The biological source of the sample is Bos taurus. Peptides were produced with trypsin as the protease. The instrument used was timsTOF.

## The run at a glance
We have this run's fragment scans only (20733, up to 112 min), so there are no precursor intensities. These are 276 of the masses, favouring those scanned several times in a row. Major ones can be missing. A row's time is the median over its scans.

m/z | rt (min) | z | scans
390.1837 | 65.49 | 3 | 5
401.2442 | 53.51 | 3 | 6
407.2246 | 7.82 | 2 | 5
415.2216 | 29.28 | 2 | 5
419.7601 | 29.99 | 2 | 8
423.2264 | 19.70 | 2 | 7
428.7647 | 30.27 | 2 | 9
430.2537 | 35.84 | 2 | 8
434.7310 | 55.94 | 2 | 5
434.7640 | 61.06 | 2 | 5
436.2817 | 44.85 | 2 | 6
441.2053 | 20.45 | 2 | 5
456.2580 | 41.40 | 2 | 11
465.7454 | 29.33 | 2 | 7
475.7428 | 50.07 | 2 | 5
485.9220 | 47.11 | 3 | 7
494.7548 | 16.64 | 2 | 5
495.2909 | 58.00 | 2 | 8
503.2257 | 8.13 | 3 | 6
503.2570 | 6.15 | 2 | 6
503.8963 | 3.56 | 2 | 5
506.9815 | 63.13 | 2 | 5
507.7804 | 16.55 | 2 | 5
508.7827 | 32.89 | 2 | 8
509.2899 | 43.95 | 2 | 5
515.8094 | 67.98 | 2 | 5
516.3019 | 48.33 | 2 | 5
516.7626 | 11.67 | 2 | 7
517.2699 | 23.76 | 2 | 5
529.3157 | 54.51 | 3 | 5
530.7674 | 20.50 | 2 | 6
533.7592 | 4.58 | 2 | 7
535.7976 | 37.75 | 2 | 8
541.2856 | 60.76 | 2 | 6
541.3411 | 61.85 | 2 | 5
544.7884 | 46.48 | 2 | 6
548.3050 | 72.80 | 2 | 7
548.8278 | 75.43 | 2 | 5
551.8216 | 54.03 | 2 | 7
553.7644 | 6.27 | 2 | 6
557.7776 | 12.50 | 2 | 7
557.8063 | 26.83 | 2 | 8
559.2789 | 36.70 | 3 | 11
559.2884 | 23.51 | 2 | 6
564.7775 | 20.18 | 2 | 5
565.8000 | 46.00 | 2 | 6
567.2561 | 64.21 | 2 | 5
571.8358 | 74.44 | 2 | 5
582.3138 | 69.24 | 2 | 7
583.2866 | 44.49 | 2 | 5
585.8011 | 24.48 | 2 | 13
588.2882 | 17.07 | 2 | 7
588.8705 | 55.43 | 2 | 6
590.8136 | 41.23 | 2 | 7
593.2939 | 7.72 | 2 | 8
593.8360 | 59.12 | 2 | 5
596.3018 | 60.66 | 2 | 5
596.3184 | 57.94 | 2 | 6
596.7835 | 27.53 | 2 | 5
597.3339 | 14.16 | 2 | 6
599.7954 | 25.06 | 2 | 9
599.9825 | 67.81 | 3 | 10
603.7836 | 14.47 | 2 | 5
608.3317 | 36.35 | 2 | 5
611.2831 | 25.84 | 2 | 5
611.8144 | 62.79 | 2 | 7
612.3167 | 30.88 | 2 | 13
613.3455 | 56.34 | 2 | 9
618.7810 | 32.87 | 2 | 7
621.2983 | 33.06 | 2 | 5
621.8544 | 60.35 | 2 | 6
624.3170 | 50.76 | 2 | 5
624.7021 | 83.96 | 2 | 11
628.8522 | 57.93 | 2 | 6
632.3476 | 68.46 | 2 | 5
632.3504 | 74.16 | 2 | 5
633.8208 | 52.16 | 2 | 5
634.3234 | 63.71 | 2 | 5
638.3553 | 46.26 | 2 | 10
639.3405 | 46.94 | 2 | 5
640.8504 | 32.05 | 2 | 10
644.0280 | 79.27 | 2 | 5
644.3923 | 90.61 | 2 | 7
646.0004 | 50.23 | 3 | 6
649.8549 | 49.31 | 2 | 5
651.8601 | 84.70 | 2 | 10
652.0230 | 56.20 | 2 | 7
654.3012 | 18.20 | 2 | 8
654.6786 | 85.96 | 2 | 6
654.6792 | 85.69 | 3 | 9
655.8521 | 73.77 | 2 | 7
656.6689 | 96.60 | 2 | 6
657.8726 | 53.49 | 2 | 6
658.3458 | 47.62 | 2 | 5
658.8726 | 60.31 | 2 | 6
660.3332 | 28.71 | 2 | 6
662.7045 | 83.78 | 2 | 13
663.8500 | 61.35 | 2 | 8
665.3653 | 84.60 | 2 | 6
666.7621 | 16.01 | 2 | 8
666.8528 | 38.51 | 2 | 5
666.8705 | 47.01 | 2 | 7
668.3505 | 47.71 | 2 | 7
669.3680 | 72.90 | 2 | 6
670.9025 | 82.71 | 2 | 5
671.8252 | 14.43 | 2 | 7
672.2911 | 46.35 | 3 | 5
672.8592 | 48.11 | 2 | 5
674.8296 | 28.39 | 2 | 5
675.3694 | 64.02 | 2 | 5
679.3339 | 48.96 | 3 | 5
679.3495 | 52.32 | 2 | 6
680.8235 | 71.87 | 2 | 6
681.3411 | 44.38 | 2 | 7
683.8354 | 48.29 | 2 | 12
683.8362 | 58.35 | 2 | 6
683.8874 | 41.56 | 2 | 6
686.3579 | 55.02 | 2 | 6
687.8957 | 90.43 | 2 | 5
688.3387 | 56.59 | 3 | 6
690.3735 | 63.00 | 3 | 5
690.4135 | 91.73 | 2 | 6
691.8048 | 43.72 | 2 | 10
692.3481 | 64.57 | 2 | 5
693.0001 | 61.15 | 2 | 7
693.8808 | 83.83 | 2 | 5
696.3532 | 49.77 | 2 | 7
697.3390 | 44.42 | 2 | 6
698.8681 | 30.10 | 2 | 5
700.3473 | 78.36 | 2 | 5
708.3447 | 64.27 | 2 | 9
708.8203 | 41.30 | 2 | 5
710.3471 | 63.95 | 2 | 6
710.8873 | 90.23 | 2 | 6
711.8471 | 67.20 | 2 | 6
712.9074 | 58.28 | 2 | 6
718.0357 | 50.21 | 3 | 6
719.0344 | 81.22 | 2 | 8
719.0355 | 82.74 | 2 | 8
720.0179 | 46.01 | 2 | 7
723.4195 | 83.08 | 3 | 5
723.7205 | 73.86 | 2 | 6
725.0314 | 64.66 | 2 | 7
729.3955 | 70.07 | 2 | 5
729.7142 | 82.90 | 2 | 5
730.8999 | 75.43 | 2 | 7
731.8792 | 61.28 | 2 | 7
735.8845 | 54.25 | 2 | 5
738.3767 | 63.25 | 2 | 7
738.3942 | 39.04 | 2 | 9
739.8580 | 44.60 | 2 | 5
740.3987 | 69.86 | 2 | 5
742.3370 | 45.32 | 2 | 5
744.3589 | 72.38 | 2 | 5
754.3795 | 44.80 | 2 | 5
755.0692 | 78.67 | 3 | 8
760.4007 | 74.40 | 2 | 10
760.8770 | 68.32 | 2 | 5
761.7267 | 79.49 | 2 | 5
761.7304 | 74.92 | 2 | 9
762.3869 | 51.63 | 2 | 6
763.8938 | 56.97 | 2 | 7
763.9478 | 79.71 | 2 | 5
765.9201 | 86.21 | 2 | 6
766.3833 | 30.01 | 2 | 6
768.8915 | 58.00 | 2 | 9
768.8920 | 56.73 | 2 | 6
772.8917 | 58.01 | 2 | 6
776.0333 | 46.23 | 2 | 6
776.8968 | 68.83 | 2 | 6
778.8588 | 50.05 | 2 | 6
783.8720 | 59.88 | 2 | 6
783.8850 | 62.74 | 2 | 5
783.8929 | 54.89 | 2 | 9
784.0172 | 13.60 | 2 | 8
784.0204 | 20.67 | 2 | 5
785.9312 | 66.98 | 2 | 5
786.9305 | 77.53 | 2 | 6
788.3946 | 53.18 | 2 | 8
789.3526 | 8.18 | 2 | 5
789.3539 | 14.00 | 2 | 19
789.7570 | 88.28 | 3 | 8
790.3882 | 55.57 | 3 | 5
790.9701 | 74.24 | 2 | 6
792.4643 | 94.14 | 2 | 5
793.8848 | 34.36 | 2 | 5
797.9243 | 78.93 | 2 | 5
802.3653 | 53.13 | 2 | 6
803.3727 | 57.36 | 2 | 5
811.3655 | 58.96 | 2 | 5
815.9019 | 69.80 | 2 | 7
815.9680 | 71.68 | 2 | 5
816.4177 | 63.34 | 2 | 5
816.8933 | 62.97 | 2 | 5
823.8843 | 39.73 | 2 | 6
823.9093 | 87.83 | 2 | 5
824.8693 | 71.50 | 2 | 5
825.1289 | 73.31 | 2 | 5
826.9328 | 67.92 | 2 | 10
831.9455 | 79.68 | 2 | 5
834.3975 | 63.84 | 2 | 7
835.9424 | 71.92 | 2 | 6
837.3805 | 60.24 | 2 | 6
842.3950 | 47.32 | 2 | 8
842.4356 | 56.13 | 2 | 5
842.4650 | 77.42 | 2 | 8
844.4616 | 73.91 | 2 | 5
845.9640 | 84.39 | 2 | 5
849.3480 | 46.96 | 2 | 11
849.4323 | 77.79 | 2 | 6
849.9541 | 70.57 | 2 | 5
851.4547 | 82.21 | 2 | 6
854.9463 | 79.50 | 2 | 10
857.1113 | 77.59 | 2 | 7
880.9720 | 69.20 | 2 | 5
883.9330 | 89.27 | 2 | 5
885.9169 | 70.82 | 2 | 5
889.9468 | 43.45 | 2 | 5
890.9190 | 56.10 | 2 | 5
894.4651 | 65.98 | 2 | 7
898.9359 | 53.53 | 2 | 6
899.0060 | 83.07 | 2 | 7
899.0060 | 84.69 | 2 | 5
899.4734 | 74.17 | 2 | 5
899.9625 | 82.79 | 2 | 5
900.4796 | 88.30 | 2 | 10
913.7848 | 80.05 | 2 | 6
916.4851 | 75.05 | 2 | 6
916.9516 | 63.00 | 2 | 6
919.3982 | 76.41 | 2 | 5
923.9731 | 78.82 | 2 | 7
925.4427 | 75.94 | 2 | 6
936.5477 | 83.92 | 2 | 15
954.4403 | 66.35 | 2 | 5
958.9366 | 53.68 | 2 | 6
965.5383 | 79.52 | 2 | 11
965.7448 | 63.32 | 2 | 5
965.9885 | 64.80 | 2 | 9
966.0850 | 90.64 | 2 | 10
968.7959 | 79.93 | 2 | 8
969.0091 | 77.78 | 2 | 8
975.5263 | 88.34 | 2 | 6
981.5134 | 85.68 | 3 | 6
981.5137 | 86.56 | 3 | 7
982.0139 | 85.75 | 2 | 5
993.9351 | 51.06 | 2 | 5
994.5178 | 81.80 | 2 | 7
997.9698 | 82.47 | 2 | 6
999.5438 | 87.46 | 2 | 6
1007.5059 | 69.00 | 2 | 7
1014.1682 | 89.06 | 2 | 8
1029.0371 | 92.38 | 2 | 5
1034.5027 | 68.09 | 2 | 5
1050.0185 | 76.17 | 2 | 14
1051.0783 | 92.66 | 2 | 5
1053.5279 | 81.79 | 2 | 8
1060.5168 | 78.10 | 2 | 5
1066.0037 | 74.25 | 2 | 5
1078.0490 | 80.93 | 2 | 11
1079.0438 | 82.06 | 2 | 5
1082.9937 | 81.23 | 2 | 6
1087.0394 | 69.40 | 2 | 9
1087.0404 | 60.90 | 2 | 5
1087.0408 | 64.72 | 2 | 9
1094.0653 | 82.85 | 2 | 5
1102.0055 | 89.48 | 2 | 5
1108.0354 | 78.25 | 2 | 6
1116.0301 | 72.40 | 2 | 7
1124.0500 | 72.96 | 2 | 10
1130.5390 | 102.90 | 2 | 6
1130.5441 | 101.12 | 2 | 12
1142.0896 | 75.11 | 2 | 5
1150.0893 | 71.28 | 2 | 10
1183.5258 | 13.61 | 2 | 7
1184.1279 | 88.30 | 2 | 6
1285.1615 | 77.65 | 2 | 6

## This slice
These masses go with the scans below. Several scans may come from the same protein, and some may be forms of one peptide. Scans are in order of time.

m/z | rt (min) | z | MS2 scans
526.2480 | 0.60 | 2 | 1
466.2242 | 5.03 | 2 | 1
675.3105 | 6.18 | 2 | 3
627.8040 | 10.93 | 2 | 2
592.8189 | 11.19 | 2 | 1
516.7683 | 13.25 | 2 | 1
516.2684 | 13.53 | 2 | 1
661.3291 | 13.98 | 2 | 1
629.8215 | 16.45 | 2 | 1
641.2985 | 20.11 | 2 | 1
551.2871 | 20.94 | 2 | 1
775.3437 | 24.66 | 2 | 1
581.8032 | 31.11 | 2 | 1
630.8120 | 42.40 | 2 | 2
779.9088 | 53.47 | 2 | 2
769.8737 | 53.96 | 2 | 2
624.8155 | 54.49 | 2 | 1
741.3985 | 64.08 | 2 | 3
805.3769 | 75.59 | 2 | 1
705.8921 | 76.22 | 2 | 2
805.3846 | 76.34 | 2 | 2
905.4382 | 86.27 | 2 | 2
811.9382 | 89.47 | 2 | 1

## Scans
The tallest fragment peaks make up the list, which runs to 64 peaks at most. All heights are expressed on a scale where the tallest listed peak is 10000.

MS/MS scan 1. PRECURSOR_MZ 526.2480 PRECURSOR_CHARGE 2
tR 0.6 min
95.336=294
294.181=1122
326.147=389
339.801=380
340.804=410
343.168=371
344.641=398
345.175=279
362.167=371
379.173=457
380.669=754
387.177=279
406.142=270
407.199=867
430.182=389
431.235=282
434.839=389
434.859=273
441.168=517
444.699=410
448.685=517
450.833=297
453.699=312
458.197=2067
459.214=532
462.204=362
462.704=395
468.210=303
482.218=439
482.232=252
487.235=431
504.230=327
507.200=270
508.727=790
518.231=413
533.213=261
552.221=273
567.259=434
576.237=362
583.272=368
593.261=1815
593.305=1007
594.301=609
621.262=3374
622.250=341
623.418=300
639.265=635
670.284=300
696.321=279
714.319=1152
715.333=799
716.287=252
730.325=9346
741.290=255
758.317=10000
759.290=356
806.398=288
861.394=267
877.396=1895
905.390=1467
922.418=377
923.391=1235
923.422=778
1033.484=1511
Ions assigned:
294.181 → y_2 +FK
431.235 → y_3 +H
594.301 → y_4 +Y
343.168 → b_3 +ADR
458.197 → b_4 +D
621.262 → b_5 +Y
758.317 → b_6 +H
905.390 → b_7 +F
482.218 → y_7-NH3++
326.147 → b_3-NH3
441.168 → b_4-NH3
741.290 → b_6-NH3
593.261 → a_5
730.325 → a_6
877.396 → a_7
Suggested sequence: ADRDYHFK (0.98)
Source protein: Nucleophosmin (NPM1, Q3T160)

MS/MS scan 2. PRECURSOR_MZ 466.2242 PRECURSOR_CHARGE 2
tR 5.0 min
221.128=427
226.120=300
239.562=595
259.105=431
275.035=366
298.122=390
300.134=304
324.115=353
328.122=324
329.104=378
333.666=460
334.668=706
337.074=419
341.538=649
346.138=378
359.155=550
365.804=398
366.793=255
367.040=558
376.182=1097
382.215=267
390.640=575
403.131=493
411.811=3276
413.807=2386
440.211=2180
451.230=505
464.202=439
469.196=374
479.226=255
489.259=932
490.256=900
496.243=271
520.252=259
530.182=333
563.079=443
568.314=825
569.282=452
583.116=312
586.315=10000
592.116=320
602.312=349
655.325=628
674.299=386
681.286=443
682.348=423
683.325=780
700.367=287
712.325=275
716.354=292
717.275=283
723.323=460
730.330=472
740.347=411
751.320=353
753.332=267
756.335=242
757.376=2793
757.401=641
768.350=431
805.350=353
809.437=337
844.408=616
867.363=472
Ions assigned:
376.182 → y_3 +NDK
489.259 → y_4 +L
586.315 → y_5 +P
700.367 → y_6 +N
757.376 → y_7 +G
844.408 → y_8 +S
346.138 → b_4
359.155 → y_3-NH3
568.314 → y_5-H2O
569.282 → y_5-NH3
682.348 → y_6-H2O
683.325 → y_6-NH3
740.347 → y_7-NH3
328.122 → b_4-H2O
329.104 → b_4-NH3
440.211 → internal PLND
Suggested sequence: SSGNPLNDK (0.99)
Source protein: Basigin (BSG, A0AAA9SSZ2)

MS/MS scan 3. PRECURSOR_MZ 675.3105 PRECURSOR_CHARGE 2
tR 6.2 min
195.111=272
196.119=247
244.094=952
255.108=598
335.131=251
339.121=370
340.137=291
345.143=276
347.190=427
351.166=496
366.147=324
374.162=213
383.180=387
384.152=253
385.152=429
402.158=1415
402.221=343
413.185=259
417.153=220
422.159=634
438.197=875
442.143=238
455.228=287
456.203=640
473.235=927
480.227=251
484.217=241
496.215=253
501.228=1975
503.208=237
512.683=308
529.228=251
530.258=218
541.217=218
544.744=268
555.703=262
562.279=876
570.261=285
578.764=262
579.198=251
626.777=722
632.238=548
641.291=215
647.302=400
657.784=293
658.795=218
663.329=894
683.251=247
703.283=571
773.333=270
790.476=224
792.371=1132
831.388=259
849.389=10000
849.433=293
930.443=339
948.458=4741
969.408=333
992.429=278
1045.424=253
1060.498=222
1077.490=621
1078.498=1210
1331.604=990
Ions assigned:
347.190 → y_3 +EAK
562.279 → y_5 +SQ
663.329 → y_6 +T
792.371 → y_7 +E
849.389 → y_8 +G
948.458 → y_9 +V
1077.490 → y_10 +E
402.158 → b_4
501.228 → b_5 +V
930.443 → y_9-H2O
255.108 → b_3-H2O
384.152 → b_4-H2O
541.217 → b_6-NH3
374.162 → a_4
473.235 → a_5
Suggested sequence: GTNEVGETSQEAK (0.99)
Source protein: a variant or close relative of Craniofacial development protein 2 (CFDP2, O02751)

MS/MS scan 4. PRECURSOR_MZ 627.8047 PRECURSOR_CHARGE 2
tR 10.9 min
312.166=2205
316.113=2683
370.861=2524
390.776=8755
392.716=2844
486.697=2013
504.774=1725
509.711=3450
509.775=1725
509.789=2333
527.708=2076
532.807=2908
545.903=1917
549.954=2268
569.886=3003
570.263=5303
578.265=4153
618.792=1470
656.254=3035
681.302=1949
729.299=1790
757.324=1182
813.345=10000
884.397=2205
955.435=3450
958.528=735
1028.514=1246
Ions assigned:
570.263 → y_4
813.345 → y_7 +GGE
884.397 → y_8 +A
955.435 → y_9 +A
578.265 → y_11++ +SL
681.302 → y_5-H2O
618.792 → precursor-H2O++
316.113 → internal GEE
Suggested sequence: VSLAAGGEEEHR (0.90)
Source protein: Polymerase (RNA) I polypeptide E, 53kDa (POLR1E, Q3SZ29)

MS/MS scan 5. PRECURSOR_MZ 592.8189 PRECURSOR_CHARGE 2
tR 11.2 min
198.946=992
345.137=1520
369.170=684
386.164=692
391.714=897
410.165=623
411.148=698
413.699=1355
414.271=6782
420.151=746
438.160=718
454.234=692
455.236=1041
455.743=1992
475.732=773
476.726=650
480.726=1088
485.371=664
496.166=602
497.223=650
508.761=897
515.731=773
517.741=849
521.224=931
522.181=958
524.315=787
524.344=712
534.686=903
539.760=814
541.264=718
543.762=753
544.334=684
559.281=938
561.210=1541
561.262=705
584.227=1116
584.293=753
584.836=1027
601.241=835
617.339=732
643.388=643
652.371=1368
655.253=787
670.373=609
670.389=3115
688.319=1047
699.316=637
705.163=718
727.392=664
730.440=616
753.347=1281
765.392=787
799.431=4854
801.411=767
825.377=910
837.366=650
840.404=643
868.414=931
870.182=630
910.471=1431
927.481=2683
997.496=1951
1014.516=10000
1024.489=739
Ions assigned:
414.271 → y_4
670.389 → y_6 +QQ
799.431 → y_7 +E
927.481 → y_8 +Q
1014.516 → y_9 +S
868.414 → b_8
910.471 → y_8-NH3
455.236 → y_8-H2O++
997.496 → y_9-NH3
753.347 → b_7-H2O
345.137 → internal SQE
386.164 → internal QEQ
Suggested sequence: AVSQEQQPGLK (0.99)
Source protein: ATP-binding cassette sub-family F member 1 (ABCF1, A0A3Q1NB13)

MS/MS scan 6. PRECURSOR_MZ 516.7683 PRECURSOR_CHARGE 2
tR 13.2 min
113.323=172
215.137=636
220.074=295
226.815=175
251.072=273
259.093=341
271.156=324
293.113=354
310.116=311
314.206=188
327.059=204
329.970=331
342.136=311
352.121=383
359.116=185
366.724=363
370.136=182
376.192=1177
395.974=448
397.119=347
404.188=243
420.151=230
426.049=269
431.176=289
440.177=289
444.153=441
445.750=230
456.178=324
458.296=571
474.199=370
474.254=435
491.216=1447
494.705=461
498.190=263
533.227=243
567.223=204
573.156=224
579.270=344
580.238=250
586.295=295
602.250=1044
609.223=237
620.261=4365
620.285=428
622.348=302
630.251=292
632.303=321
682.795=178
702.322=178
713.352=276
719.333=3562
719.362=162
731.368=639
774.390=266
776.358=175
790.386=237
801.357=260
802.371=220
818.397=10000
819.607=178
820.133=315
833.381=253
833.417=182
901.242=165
Ions assigned:
376.192 → y_3 +NRS
491.216 → y_4 +D
620.261 → y_5 +E
719.333 → y_6 +V
818.397 → y_7 +V
215.137 → b_2 +TI
314.206 → b_3 +V
602.250 → y_5-H2O
359.116 → internal EDN
Suggested sequence: TIVVEDNRS (0.99)
Source protein: Mitochondrial import inner membrane translocase subunit Tim21 (TIMM21, Q3SZV6)

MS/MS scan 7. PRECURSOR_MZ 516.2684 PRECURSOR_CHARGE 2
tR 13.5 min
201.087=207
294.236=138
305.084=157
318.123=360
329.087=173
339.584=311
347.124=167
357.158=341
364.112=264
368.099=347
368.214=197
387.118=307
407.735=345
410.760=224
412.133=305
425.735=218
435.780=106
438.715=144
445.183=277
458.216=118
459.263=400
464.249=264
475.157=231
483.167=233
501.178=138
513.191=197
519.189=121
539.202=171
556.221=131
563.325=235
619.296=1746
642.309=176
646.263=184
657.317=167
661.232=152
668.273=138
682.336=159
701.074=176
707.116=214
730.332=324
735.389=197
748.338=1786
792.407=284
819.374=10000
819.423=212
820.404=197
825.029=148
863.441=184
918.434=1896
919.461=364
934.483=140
Ions assigned:
459.263 → y_4
619.296 → y_5 +C[Carbamidomethyl]
748.338 → y_6 +E
819.374 → y_7 +A
918.434 → y_8 +V
730.332 → y_6-H2O
201.087 → internal AE
445.183 → internal C[Carbamidomethyl]NAV
475.157 → internal AEC[Carbamidomethyl]N
Suggested sequence: IVAEC[Carbamidomethyl]NAVR (0.99)
Source protein: Catenin alpha-1 (CTNNA1, Q3MHM6)

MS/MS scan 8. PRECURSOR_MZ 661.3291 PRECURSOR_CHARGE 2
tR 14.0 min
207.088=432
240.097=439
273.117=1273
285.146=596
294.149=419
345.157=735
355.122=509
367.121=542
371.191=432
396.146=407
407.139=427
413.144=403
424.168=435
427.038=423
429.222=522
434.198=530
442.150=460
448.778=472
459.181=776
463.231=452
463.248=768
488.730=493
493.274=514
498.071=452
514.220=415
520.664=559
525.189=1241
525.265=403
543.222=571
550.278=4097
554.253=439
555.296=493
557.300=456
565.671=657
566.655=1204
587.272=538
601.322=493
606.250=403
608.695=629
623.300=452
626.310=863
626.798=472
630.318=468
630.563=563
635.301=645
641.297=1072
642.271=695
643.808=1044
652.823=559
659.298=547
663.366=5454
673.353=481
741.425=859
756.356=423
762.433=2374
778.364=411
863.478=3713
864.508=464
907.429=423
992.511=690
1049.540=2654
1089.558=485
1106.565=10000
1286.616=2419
Ions assigned:
463.248 → y_4
550.278 → y_5 +S
663.366 → y_6 +L
762.433 → y_7 +V
863.478 → y_8 +T
992.511 → y_9 +E
1049.540 → y_10 +G
525.265 → y_10++
1106.565 → y_11 +G
273.117 → b_3 +SQG
459.181 → b_5 +GE
659.298 → b_7 +TV
442.150 → b_5-NH3
642.271 → b_7-NH3
652.823 → precursor-NH3++
Suggested sequence: SQGGETVLSTSQK (0.99)
Source protein: Mitochondrial import inner membrane translocase subunit Tim21 (TIMM21, Q3SZV6)

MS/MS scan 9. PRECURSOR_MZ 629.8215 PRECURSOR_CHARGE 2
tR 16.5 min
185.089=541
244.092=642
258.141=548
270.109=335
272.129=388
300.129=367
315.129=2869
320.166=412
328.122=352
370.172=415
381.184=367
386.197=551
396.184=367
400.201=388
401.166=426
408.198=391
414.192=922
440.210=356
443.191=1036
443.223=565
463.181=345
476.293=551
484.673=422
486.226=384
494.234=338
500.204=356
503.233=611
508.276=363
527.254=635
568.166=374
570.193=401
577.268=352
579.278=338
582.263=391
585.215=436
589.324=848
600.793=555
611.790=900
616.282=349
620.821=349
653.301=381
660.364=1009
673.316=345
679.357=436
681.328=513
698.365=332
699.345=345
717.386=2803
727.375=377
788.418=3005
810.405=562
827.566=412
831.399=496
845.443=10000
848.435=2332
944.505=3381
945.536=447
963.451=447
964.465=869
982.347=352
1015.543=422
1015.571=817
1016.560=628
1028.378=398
Ions assigned:
589.324 → y_7
660.364 → y_8 +A
717.386 → y_9 +G
788.418 → y_10 +A
845.443 → y_11 +G
944.505 → y_12 +V
1015.543 → y_13 +A
508.276 → y_13++
244.092 → b_3 +DGA
315.129 → b_4 +A
414.192 → b_5 +V
386.197 → y_10-NH3++
396.184 → b_5-H2O
620.821 → precursor-H2O++
258.141 → internal GVT
Suggested sequence: DGAAVGAGAGGGVTAK (0.90)
Source protein: Desmoglein 2 (DSG2, A0AAA9RYG1)

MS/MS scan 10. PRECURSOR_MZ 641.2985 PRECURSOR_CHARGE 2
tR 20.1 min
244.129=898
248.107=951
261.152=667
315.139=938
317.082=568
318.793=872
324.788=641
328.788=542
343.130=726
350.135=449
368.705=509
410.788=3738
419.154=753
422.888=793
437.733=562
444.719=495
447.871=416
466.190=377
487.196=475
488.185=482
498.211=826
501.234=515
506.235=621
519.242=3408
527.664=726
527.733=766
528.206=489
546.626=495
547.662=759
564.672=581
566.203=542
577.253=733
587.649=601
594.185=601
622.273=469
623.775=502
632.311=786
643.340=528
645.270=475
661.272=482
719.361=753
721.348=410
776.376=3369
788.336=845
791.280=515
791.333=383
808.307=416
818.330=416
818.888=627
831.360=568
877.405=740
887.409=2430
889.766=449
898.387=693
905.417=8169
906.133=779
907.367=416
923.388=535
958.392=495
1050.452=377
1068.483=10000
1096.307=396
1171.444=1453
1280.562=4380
Ions assigned:
261.152 → y_2 +NK
519.242 → y_4 +EE
719.361 → y_6 +SI
776.376 → y_7 +G
905.417 → y_8 +E
1068.483 → y_9 +Y
244.129 → y_2-NH3
501.234 → y_4-H2O
887.409 → y_8-H2O
350.135 → internal YEG
Suggested sequence: NVYEGSIEENK (0.99)
Source protein: Desmoglein 2 (DSG2, A0AAA9RYG1)

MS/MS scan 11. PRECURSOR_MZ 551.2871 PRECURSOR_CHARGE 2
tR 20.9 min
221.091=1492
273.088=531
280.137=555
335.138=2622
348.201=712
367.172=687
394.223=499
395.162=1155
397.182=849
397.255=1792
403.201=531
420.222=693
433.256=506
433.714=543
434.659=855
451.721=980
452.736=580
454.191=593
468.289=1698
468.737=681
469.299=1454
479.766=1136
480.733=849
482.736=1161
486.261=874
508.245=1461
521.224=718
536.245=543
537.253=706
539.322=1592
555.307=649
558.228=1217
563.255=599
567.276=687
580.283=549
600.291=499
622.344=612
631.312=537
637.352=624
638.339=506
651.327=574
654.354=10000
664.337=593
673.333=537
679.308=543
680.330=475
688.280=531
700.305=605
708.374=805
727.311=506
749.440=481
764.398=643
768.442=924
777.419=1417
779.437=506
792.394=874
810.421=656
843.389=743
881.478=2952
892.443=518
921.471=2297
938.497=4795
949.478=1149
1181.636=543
Ions assigned:
397.255 → y_3 +HLK
468.289 → y_4 +A
539.322 → y_5 +A
654.354 → y_6 +D
881.478 → y_8 +NI
938.497 → y_9 +G
221.091 → b_2 +YG
335.138 → b_3 +N
749.440 → y_7-H2O
921.471 → y_9-NH3
688.280 → b_7-NH3
280.137 → internal AAH
395.162 → internal DAAH
Suggested sequence: YGNIDAAHLK (0.99)
Source protein: Glycine cleavage system P protein (GLDC, E1BJQ1)

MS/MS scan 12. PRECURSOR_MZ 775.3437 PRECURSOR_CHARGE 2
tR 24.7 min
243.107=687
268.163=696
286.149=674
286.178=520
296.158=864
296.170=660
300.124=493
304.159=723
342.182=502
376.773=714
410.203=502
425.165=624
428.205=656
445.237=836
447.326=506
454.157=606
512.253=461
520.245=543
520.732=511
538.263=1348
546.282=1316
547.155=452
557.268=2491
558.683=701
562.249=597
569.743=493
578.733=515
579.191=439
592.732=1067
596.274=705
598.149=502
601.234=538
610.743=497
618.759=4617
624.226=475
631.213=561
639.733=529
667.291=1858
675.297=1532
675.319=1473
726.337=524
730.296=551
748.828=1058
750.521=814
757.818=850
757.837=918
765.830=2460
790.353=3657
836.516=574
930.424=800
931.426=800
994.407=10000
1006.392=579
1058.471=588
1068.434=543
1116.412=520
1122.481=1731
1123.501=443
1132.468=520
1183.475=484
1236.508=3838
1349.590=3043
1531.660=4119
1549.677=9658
Ions assigned:
304.159 → y_2 +ER
546.282 → y_4 +EL
675.319 → y_5 +E
790.353 → y_6 +D
994.407 → y_8 +GM[Oxidation]
1236.508 → y_10 +NQ
618.759 → y_10++
1349.590 → y_11 +I
675.297 → y_11++
428.205 → b_4
286.149 → y_2-H2O
1058.471 → y_9-CH4SO
296.158 → b_3-H2O
410.203 → b_4-H2O
538.263 → b_5-H2O
1116.412 → b_10-NH3
286.178 → a_3
1549.677 → precursor
243.107 → internal NQ
Suggested sequence: EAINQGM[Oxidation]DEELER (0.99)
Source protein: Pyruvate dehydrogenase E1 component subunit beta, mitochondrial (PDHB, P11966)

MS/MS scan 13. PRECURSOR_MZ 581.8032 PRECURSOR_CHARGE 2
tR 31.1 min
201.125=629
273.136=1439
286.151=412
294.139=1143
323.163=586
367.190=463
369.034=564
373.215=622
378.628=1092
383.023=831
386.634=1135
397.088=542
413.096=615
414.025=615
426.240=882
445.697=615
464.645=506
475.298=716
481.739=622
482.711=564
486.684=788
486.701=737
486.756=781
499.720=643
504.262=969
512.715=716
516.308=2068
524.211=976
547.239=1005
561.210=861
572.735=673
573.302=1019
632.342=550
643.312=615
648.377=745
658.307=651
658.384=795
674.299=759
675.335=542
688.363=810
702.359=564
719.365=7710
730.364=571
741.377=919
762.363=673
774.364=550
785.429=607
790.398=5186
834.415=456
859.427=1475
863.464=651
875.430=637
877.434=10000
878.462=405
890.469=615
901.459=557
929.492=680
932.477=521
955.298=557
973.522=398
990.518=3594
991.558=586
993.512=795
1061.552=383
Ions assigned:
632.342 → y_5
719.365 → y_6 +S
790.398 → y_7 +A
877.434 → y_8 +S
990.518 → y_9 +L
1061.552 → y_10 +A
286.151 → y_2-NH3
859.427 → y_8-H2O
486.756 → y_9-H2O++
426.240 → b_5-H2O
741.377 → b_8-H2O
573.302 → precursor-NH3++
Suggested sequence: TALSASDLTQR (0.99)
Source protein: DNA-directed RNA polymerase subunit (POLR1A, E1BIX2)

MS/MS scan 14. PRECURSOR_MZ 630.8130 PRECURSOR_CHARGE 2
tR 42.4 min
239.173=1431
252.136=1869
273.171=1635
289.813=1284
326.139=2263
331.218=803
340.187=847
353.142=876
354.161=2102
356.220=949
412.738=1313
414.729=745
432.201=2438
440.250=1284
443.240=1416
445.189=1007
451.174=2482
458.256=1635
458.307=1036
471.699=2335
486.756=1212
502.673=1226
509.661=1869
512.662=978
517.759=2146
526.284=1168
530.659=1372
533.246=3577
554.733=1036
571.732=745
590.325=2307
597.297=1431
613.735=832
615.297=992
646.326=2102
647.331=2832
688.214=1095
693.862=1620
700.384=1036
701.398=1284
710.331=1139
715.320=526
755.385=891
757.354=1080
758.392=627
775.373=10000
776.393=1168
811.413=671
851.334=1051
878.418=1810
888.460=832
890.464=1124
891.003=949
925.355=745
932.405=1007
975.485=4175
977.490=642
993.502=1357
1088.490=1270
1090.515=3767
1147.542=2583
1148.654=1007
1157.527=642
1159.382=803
Ions assigned:
432.201 → y_3 +C[Carbamidomethyl]PR
533.246 → y_4 +T
646.326 → y_5 +L
775.373 → y_6 +E
888.460 → y_7 +I
975.485 → y_8 +S
1090.515 → y_9 +D
1147.542 → y_10 +G
615.297 → b_6
757.354 → y_6-H2O
597.297 → b_6-H2O
811.413 → b_8-H2O
445.189 → internal DSIE
Suggested sequence: IGDSIELTC[Carbamidomethyl]PR (0.99)
Source protein: Complement component C6 (C6, Q29RU4)

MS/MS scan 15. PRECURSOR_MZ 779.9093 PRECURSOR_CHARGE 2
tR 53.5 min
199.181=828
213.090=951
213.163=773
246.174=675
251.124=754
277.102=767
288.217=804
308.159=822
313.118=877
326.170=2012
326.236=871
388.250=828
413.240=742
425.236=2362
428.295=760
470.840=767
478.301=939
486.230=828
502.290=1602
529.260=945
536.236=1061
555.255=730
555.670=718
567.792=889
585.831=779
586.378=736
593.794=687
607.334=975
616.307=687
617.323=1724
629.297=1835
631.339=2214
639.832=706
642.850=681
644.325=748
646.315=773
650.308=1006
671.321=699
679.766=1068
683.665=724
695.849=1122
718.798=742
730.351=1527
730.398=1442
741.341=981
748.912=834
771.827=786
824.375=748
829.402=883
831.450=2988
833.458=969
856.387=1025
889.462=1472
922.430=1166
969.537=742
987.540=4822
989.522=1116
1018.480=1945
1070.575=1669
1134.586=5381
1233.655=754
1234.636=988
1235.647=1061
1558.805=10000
Ions assigned:
502.290 → y_5
631.339 → y_6 +E
730.398 → y_7 +V
831.450 → y_8 +T
987.540 → y_10 +GV
1134.586 → y_11 +M[Oxidation]
567.792 → y_11++
1233.655 → y_12 +V
617.323 → y_12++
213.090 → b_2 +DP
326.170 → b_3 +I
425.236 → b_4 +V
629.297 → b_6 +M[Oxidation]G
829.402 → b_8 +VT
969.537 → y_10-H2O
1070.575 → y_11-CH4SO
308.159 → b_3-H2O
1558.805 → precursor
Suggested sequence: DPIVM[Oxidation]GVTVEAGQVK (0.99)
Source protein: Eukaryotic translation initiation factor 5B (EIF5B, A0AAA9TJ63)

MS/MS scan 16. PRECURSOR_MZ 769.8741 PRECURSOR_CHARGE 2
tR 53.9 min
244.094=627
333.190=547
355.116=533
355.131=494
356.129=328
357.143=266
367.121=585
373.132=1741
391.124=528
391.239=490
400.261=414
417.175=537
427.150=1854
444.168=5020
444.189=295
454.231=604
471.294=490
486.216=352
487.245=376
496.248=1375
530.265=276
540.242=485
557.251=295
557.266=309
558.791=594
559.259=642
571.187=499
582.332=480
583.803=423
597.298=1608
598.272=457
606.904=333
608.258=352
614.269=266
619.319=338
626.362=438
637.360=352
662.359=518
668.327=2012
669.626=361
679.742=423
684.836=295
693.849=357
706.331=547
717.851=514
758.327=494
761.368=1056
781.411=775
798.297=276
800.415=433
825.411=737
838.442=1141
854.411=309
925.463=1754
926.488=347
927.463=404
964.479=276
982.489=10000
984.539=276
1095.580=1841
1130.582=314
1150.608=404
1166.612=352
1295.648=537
Ions assigned:
496.248 → y_4
597.298 → y_5 +T
668.327 → y_6 +A
781.411 → y_7 +L
838.442 → y_8 +G
925.463 → y_9 +S
982.489 → y_10 +G
1095.580 → y_11 +L
1166.612 → y_12 +A
583.803 → y_12++
1295.648 → y_13 +E
244.094 → b_2 +DQ
373.132 → b_3 +E
444.168 → b_4 +A
557.251 → b_5 +L
614.269 → b_6 +G
758.327 → b_8 +SG
454.231 → y_9-H2O++
964.479 → y_10-H2O
355.131 → b_3-H2O
427.150 → b_4-NH3
761.368 → precursor-NH3++
Suggested sequence: DQEALGSGLATSSFR (0.99)
Source protein: Complement component C6 (C6, Q29RU4)

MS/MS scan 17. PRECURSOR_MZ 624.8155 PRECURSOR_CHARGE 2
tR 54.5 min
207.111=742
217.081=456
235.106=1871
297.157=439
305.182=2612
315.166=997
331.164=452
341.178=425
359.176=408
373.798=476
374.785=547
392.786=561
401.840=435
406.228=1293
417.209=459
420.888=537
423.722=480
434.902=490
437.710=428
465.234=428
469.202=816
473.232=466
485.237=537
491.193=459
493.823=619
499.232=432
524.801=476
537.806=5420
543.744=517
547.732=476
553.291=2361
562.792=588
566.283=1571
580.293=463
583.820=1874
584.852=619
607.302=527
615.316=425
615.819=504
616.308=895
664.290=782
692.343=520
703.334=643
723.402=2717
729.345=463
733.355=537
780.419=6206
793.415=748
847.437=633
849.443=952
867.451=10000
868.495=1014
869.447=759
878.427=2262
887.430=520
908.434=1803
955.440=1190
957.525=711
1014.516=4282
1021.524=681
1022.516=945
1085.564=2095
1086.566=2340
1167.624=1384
Ions assigned:
305.182 → y_3 +SAK
406.228 → y_4 +T
553.291 → y_5 +F
723.402 → y_7 +VA
780.419 → y_8 +G
867.451 → y_9 +S
1014.516 → y_10 +F
1085.564 → y_11 +A
235.106 → b_2 +YA
469.202 → b_4 +FS
607.302 → y_6-NH3
849.443 → y_9-H2O
207.111 → a_2
615.819 → precursor-H2O++
616.308 → precursor-NH3++
315.166 → internal SGVA
1086.566 → y_11 iso1
Suggested sequence: YAFSGVAFTSAK (0.99)
Source protein: dTMP kinase (DTYMK, F1MJB1)

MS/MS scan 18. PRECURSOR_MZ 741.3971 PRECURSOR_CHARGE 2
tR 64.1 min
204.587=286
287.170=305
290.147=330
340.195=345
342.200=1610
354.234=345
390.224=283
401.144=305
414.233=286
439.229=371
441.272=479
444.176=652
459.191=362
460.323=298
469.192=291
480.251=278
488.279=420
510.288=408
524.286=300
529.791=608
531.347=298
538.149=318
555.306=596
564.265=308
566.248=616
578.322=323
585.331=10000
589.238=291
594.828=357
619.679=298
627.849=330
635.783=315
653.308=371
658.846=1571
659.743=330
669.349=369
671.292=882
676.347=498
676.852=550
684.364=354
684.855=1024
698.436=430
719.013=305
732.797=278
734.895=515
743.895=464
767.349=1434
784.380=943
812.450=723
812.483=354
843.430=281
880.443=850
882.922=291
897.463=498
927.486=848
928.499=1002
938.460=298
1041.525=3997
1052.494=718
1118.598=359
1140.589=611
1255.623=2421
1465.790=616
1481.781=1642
Ions assigned:
290.147 → y_2 +DR
488.279 → y_4 +VV
585.331 → y_5 +P
812.450 → y_7 +NI
927.486 → y_8 +D
1041.525 → y_9 +N
1140.589 → y_10 +V
1255.623 → y_11 +D
684.855 → y_12++ +L
342.200 → b_3 +ILD
441.272 → b_4 +V
555.306 → b_5 +N
784.380 → b_7 +DN
897.463 → b_8 +I
676.347 → y_12-NH3++
653.308 → b_6-NH3
767.349 → b_7-NH3
880.443 → b_8-NH3
1481.781 → precursor
676.852 → y_12-NH3++ iso1
Suggested sequence: ILDVNDNIPVVDR (0.99)
Source protein: Desmoglein 2 (DSG2, A0AAA9RYG1)

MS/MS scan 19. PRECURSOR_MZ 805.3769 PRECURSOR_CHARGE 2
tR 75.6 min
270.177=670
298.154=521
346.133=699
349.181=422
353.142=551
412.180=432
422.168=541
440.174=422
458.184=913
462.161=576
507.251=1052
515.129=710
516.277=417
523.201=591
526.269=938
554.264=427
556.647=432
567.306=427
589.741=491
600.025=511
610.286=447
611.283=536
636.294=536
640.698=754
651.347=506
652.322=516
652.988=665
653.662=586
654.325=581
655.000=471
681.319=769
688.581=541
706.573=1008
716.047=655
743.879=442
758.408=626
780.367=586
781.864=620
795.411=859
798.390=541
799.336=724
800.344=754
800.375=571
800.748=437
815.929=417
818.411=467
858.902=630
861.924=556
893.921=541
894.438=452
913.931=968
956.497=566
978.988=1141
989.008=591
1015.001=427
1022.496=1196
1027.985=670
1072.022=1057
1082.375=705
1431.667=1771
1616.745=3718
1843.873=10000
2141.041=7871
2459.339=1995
Ions assigned:
800.375 → y_6
Suggested sequence: LGHMENKTQHQMR (0.60)
Source protein: Ankyrin repeat domain 6 (ANKRD6, A0A3Q1NDR9), if the peptide is right

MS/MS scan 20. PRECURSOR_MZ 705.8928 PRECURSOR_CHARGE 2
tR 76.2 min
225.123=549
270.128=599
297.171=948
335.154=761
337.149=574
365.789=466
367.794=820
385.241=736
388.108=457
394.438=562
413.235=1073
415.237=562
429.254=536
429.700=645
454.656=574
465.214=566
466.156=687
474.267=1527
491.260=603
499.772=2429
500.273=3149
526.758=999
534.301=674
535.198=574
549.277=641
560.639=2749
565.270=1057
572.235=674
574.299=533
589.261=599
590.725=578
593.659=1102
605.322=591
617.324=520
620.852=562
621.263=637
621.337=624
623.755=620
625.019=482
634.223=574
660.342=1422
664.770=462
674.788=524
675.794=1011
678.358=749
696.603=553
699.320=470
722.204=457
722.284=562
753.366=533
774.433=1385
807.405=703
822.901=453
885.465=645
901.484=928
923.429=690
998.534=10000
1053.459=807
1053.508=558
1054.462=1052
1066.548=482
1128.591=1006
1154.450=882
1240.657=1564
Ions assigned:
474.267 → y_4
660.342 → y_5 +W
901.484 → y_7 +QL
998.534 → y_8 +P
499.772 → y_8++
1240.657 → y_10 +LE
413.235 → b_4
1066.548 → b_9
491.260 → y_8-NH3++
385.241 → a_4
Suggested sequence: VALEPQLWELGR (0.99)
Source protein: Lysophosphatidylcholine acyltransferase 4 (LPCAT4, A0AAA9SAW2)

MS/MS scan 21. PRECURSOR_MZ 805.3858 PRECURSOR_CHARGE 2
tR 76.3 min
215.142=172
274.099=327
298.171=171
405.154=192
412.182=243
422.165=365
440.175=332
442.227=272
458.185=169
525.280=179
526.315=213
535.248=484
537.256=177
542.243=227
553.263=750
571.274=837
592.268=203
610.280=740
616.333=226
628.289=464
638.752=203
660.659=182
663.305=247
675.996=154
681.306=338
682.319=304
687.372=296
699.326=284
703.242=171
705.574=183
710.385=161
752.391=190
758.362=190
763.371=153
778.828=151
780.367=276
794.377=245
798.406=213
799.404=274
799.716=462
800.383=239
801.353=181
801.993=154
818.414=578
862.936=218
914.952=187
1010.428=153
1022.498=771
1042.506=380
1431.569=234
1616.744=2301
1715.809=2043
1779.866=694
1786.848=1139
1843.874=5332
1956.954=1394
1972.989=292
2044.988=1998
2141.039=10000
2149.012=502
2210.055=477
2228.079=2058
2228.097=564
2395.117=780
Ions assigned:
571.274 → y_4
699.326 → y_5 +Q
800.383 → y_6 +T
1042.506 → y_8 +NK
553.263 → y_4-H2O
682.319 → y_5-NH3
Suggested sequence: LGHMENKTQHQMR (0.90)
Source protein: Ankyrin repeat domain 6 (ANKRD6, A0A3Q1NDR9)

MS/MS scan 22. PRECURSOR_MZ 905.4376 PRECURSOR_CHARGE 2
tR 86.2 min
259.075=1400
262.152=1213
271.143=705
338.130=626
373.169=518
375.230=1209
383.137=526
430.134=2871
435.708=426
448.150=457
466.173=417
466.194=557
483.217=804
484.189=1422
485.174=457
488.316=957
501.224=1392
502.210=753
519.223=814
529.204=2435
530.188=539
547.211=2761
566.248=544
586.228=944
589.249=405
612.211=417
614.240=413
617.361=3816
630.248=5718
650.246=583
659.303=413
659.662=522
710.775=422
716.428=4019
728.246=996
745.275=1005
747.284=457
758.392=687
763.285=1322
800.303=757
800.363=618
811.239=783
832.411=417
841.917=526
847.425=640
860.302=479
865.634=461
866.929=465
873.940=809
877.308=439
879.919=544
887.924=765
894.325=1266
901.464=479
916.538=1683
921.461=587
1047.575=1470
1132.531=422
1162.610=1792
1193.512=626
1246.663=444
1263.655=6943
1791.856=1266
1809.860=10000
Ions assigned:
262.152 → y_2 +SR
375.230 → y_3 +L
488.316 → y_4 +L
617.361 → y_5 +E
716.428 → y_6 +V
916.538 → y_8 +SL
1047.575 → y_9 +M
1162.610 → y_10 +D
1263.655 → y_11 +T
448.150 → b_4
547.211 → b_5 +V
763.285 → b_7 +TD
894.325 → b_8 +M
1193.512 → b_11 +SLV
758.392 → y_14-H2O++
832.411 → y_15-NH3++
259.075 → b_2-H2O
430.134 → b_4-H2O
483.217 → b_5-CH4SO
529.204 → b_5-H2O
530.188 → b_5-NH3
630.248 → b_6-H2O
745.275 → b_7-H2O
877.308 → b_8-NH3
519.223 → a_5
1809.860 → precursor
373.169 → internal GVTD
Suggested sequence: EM[Oxidation]NGVTDMSLVELLSR (0.99)
Source protein: NACHT, LRR and PYD domains-containing protein 9 (NLRP9, Q288C4)

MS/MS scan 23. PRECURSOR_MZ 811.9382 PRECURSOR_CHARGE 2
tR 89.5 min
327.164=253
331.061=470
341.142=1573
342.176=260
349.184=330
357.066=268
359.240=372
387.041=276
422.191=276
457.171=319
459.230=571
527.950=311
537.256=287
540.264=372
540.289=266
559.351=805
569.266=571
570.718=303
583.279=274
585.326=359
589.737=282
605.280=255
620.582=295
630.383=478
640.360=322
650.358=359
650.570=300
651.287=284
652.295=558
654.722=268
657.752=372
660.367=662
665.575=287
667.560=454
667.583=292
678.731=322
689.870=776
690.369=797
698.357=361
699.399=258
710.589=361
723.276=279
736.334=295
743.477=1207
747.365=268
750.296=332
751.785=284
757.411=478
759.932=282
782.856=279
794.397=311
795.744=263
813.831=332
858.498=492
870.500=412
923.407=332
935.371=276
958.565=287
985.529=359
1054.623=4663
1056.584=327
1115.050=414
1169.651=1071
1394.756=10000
Ions assigned:
359.240 → y_3 +ALR
559.351 → y_5 +SL
630.383 → y_6 +A
743.477 → y_7 +L
858.498 → y_8 +D
1054.623 → y_10 +PV
1169.651 → y_11 +D
585.326 → y_11++
1394.756 → y_13 +PQ
569.266 → b_5
640.360 → y_12-H2O++
747.365 → b_7-H2O
341.142 → internal PQD
652.295 → internal PQDPVD
Suggested sequence: DLPQDPVDLASLALR (0.99)
Source protein: Evolutionarily conserved signaling intermediate in Toll pathway, mitochondrial (ECSIT, Q3SX05)

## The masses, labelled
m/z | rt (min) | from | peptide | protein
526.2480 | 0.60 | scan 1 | ADRDYHFK | NPM1
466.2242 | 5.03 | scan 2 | SSGNPLNDK | BSG
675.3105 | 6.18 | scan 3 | GTNEVGETSQEAK | a variant or close relative of CFDP2
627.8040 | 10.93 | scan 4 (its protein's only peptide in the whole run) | VSLAAGGEEEHR | POLR1E (rests on one peptide)
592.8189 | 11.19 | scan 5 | AVSQEQQPGLK | ABCF1
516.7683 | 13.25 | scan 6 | TIVVEDNRS | TIMM21
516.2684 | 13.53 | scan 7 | IVAEC[Carbamidomethyl]NAVR | CTNNA1
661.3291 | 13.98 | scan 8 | SQGGETVLSTSQK | TIMM21
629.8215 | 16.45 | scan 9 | DGAAVGAGAGGGVTAK | DSG2
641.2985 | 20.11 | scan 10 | NVYEGSIEENK | DSG2
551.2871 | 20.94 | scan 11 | YGNIDAAHLK | GLDC
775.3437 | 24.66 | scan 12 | EAINQGM[Oxidation]DEELER | PDHB
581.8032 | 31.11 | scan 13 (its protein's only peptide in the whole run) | TALSASDLTQR | POLR1A (rests on one peptide)
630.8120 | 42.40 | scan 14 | IGDSIELTC[Carbamidomethyl]PR | C6
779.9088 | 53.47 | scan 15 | DPIVM[Oxidation]GVTVEAGQVK | EIF5B
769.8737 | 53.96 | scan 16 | DQEALGSGLATSSFR | C6
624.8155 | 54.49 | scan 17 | YAFSGVAFTSAK | DTYMK
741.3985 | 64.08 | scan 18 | ILDVNDNIPVVDR | DSG2
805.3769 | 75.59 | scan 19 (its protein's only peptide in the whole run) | LGHMENKTQHQMR (uncertain) | ANKRD6, if the peptide is right (rests on one peptide)
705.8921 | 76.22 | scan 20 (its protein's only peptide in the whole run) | VALEPQLWELGR | LPCAT4 (rests on one peptide)
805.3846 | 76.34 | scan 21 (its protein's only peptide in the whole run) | LGHMENKTQHQMR | ANKRD6 (rests on one peptide)
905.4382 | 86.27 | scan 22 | EM[Oxidation]NGVTDMSLVELLSR | NLRP9
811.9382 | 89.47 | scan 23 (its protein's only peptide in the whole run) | DLPQDPVDLASLALR | ECSIT (rests on one peptide)

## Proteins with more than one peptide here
- Scans 6 and 8: 2 peptides of Mitochondrial import inner membrane translocase subunit Tim21 (TIMM21, Q3SZV6). These scans cover residues 88-100 and 236-244 of its 244 residues.
- Scans 9, 10 and 18: 3 peptides of Desmoglein 2 (DSG2, A0AAA9RYG1). These scans cover residues 343-366 and 827-842 of its 1269 residues.
- Scans 14 and 16: 2 peptides of Complement component C6 (C6, Q29RU4). These scans cover residues 266-280 and 724-734 of its 932 residues.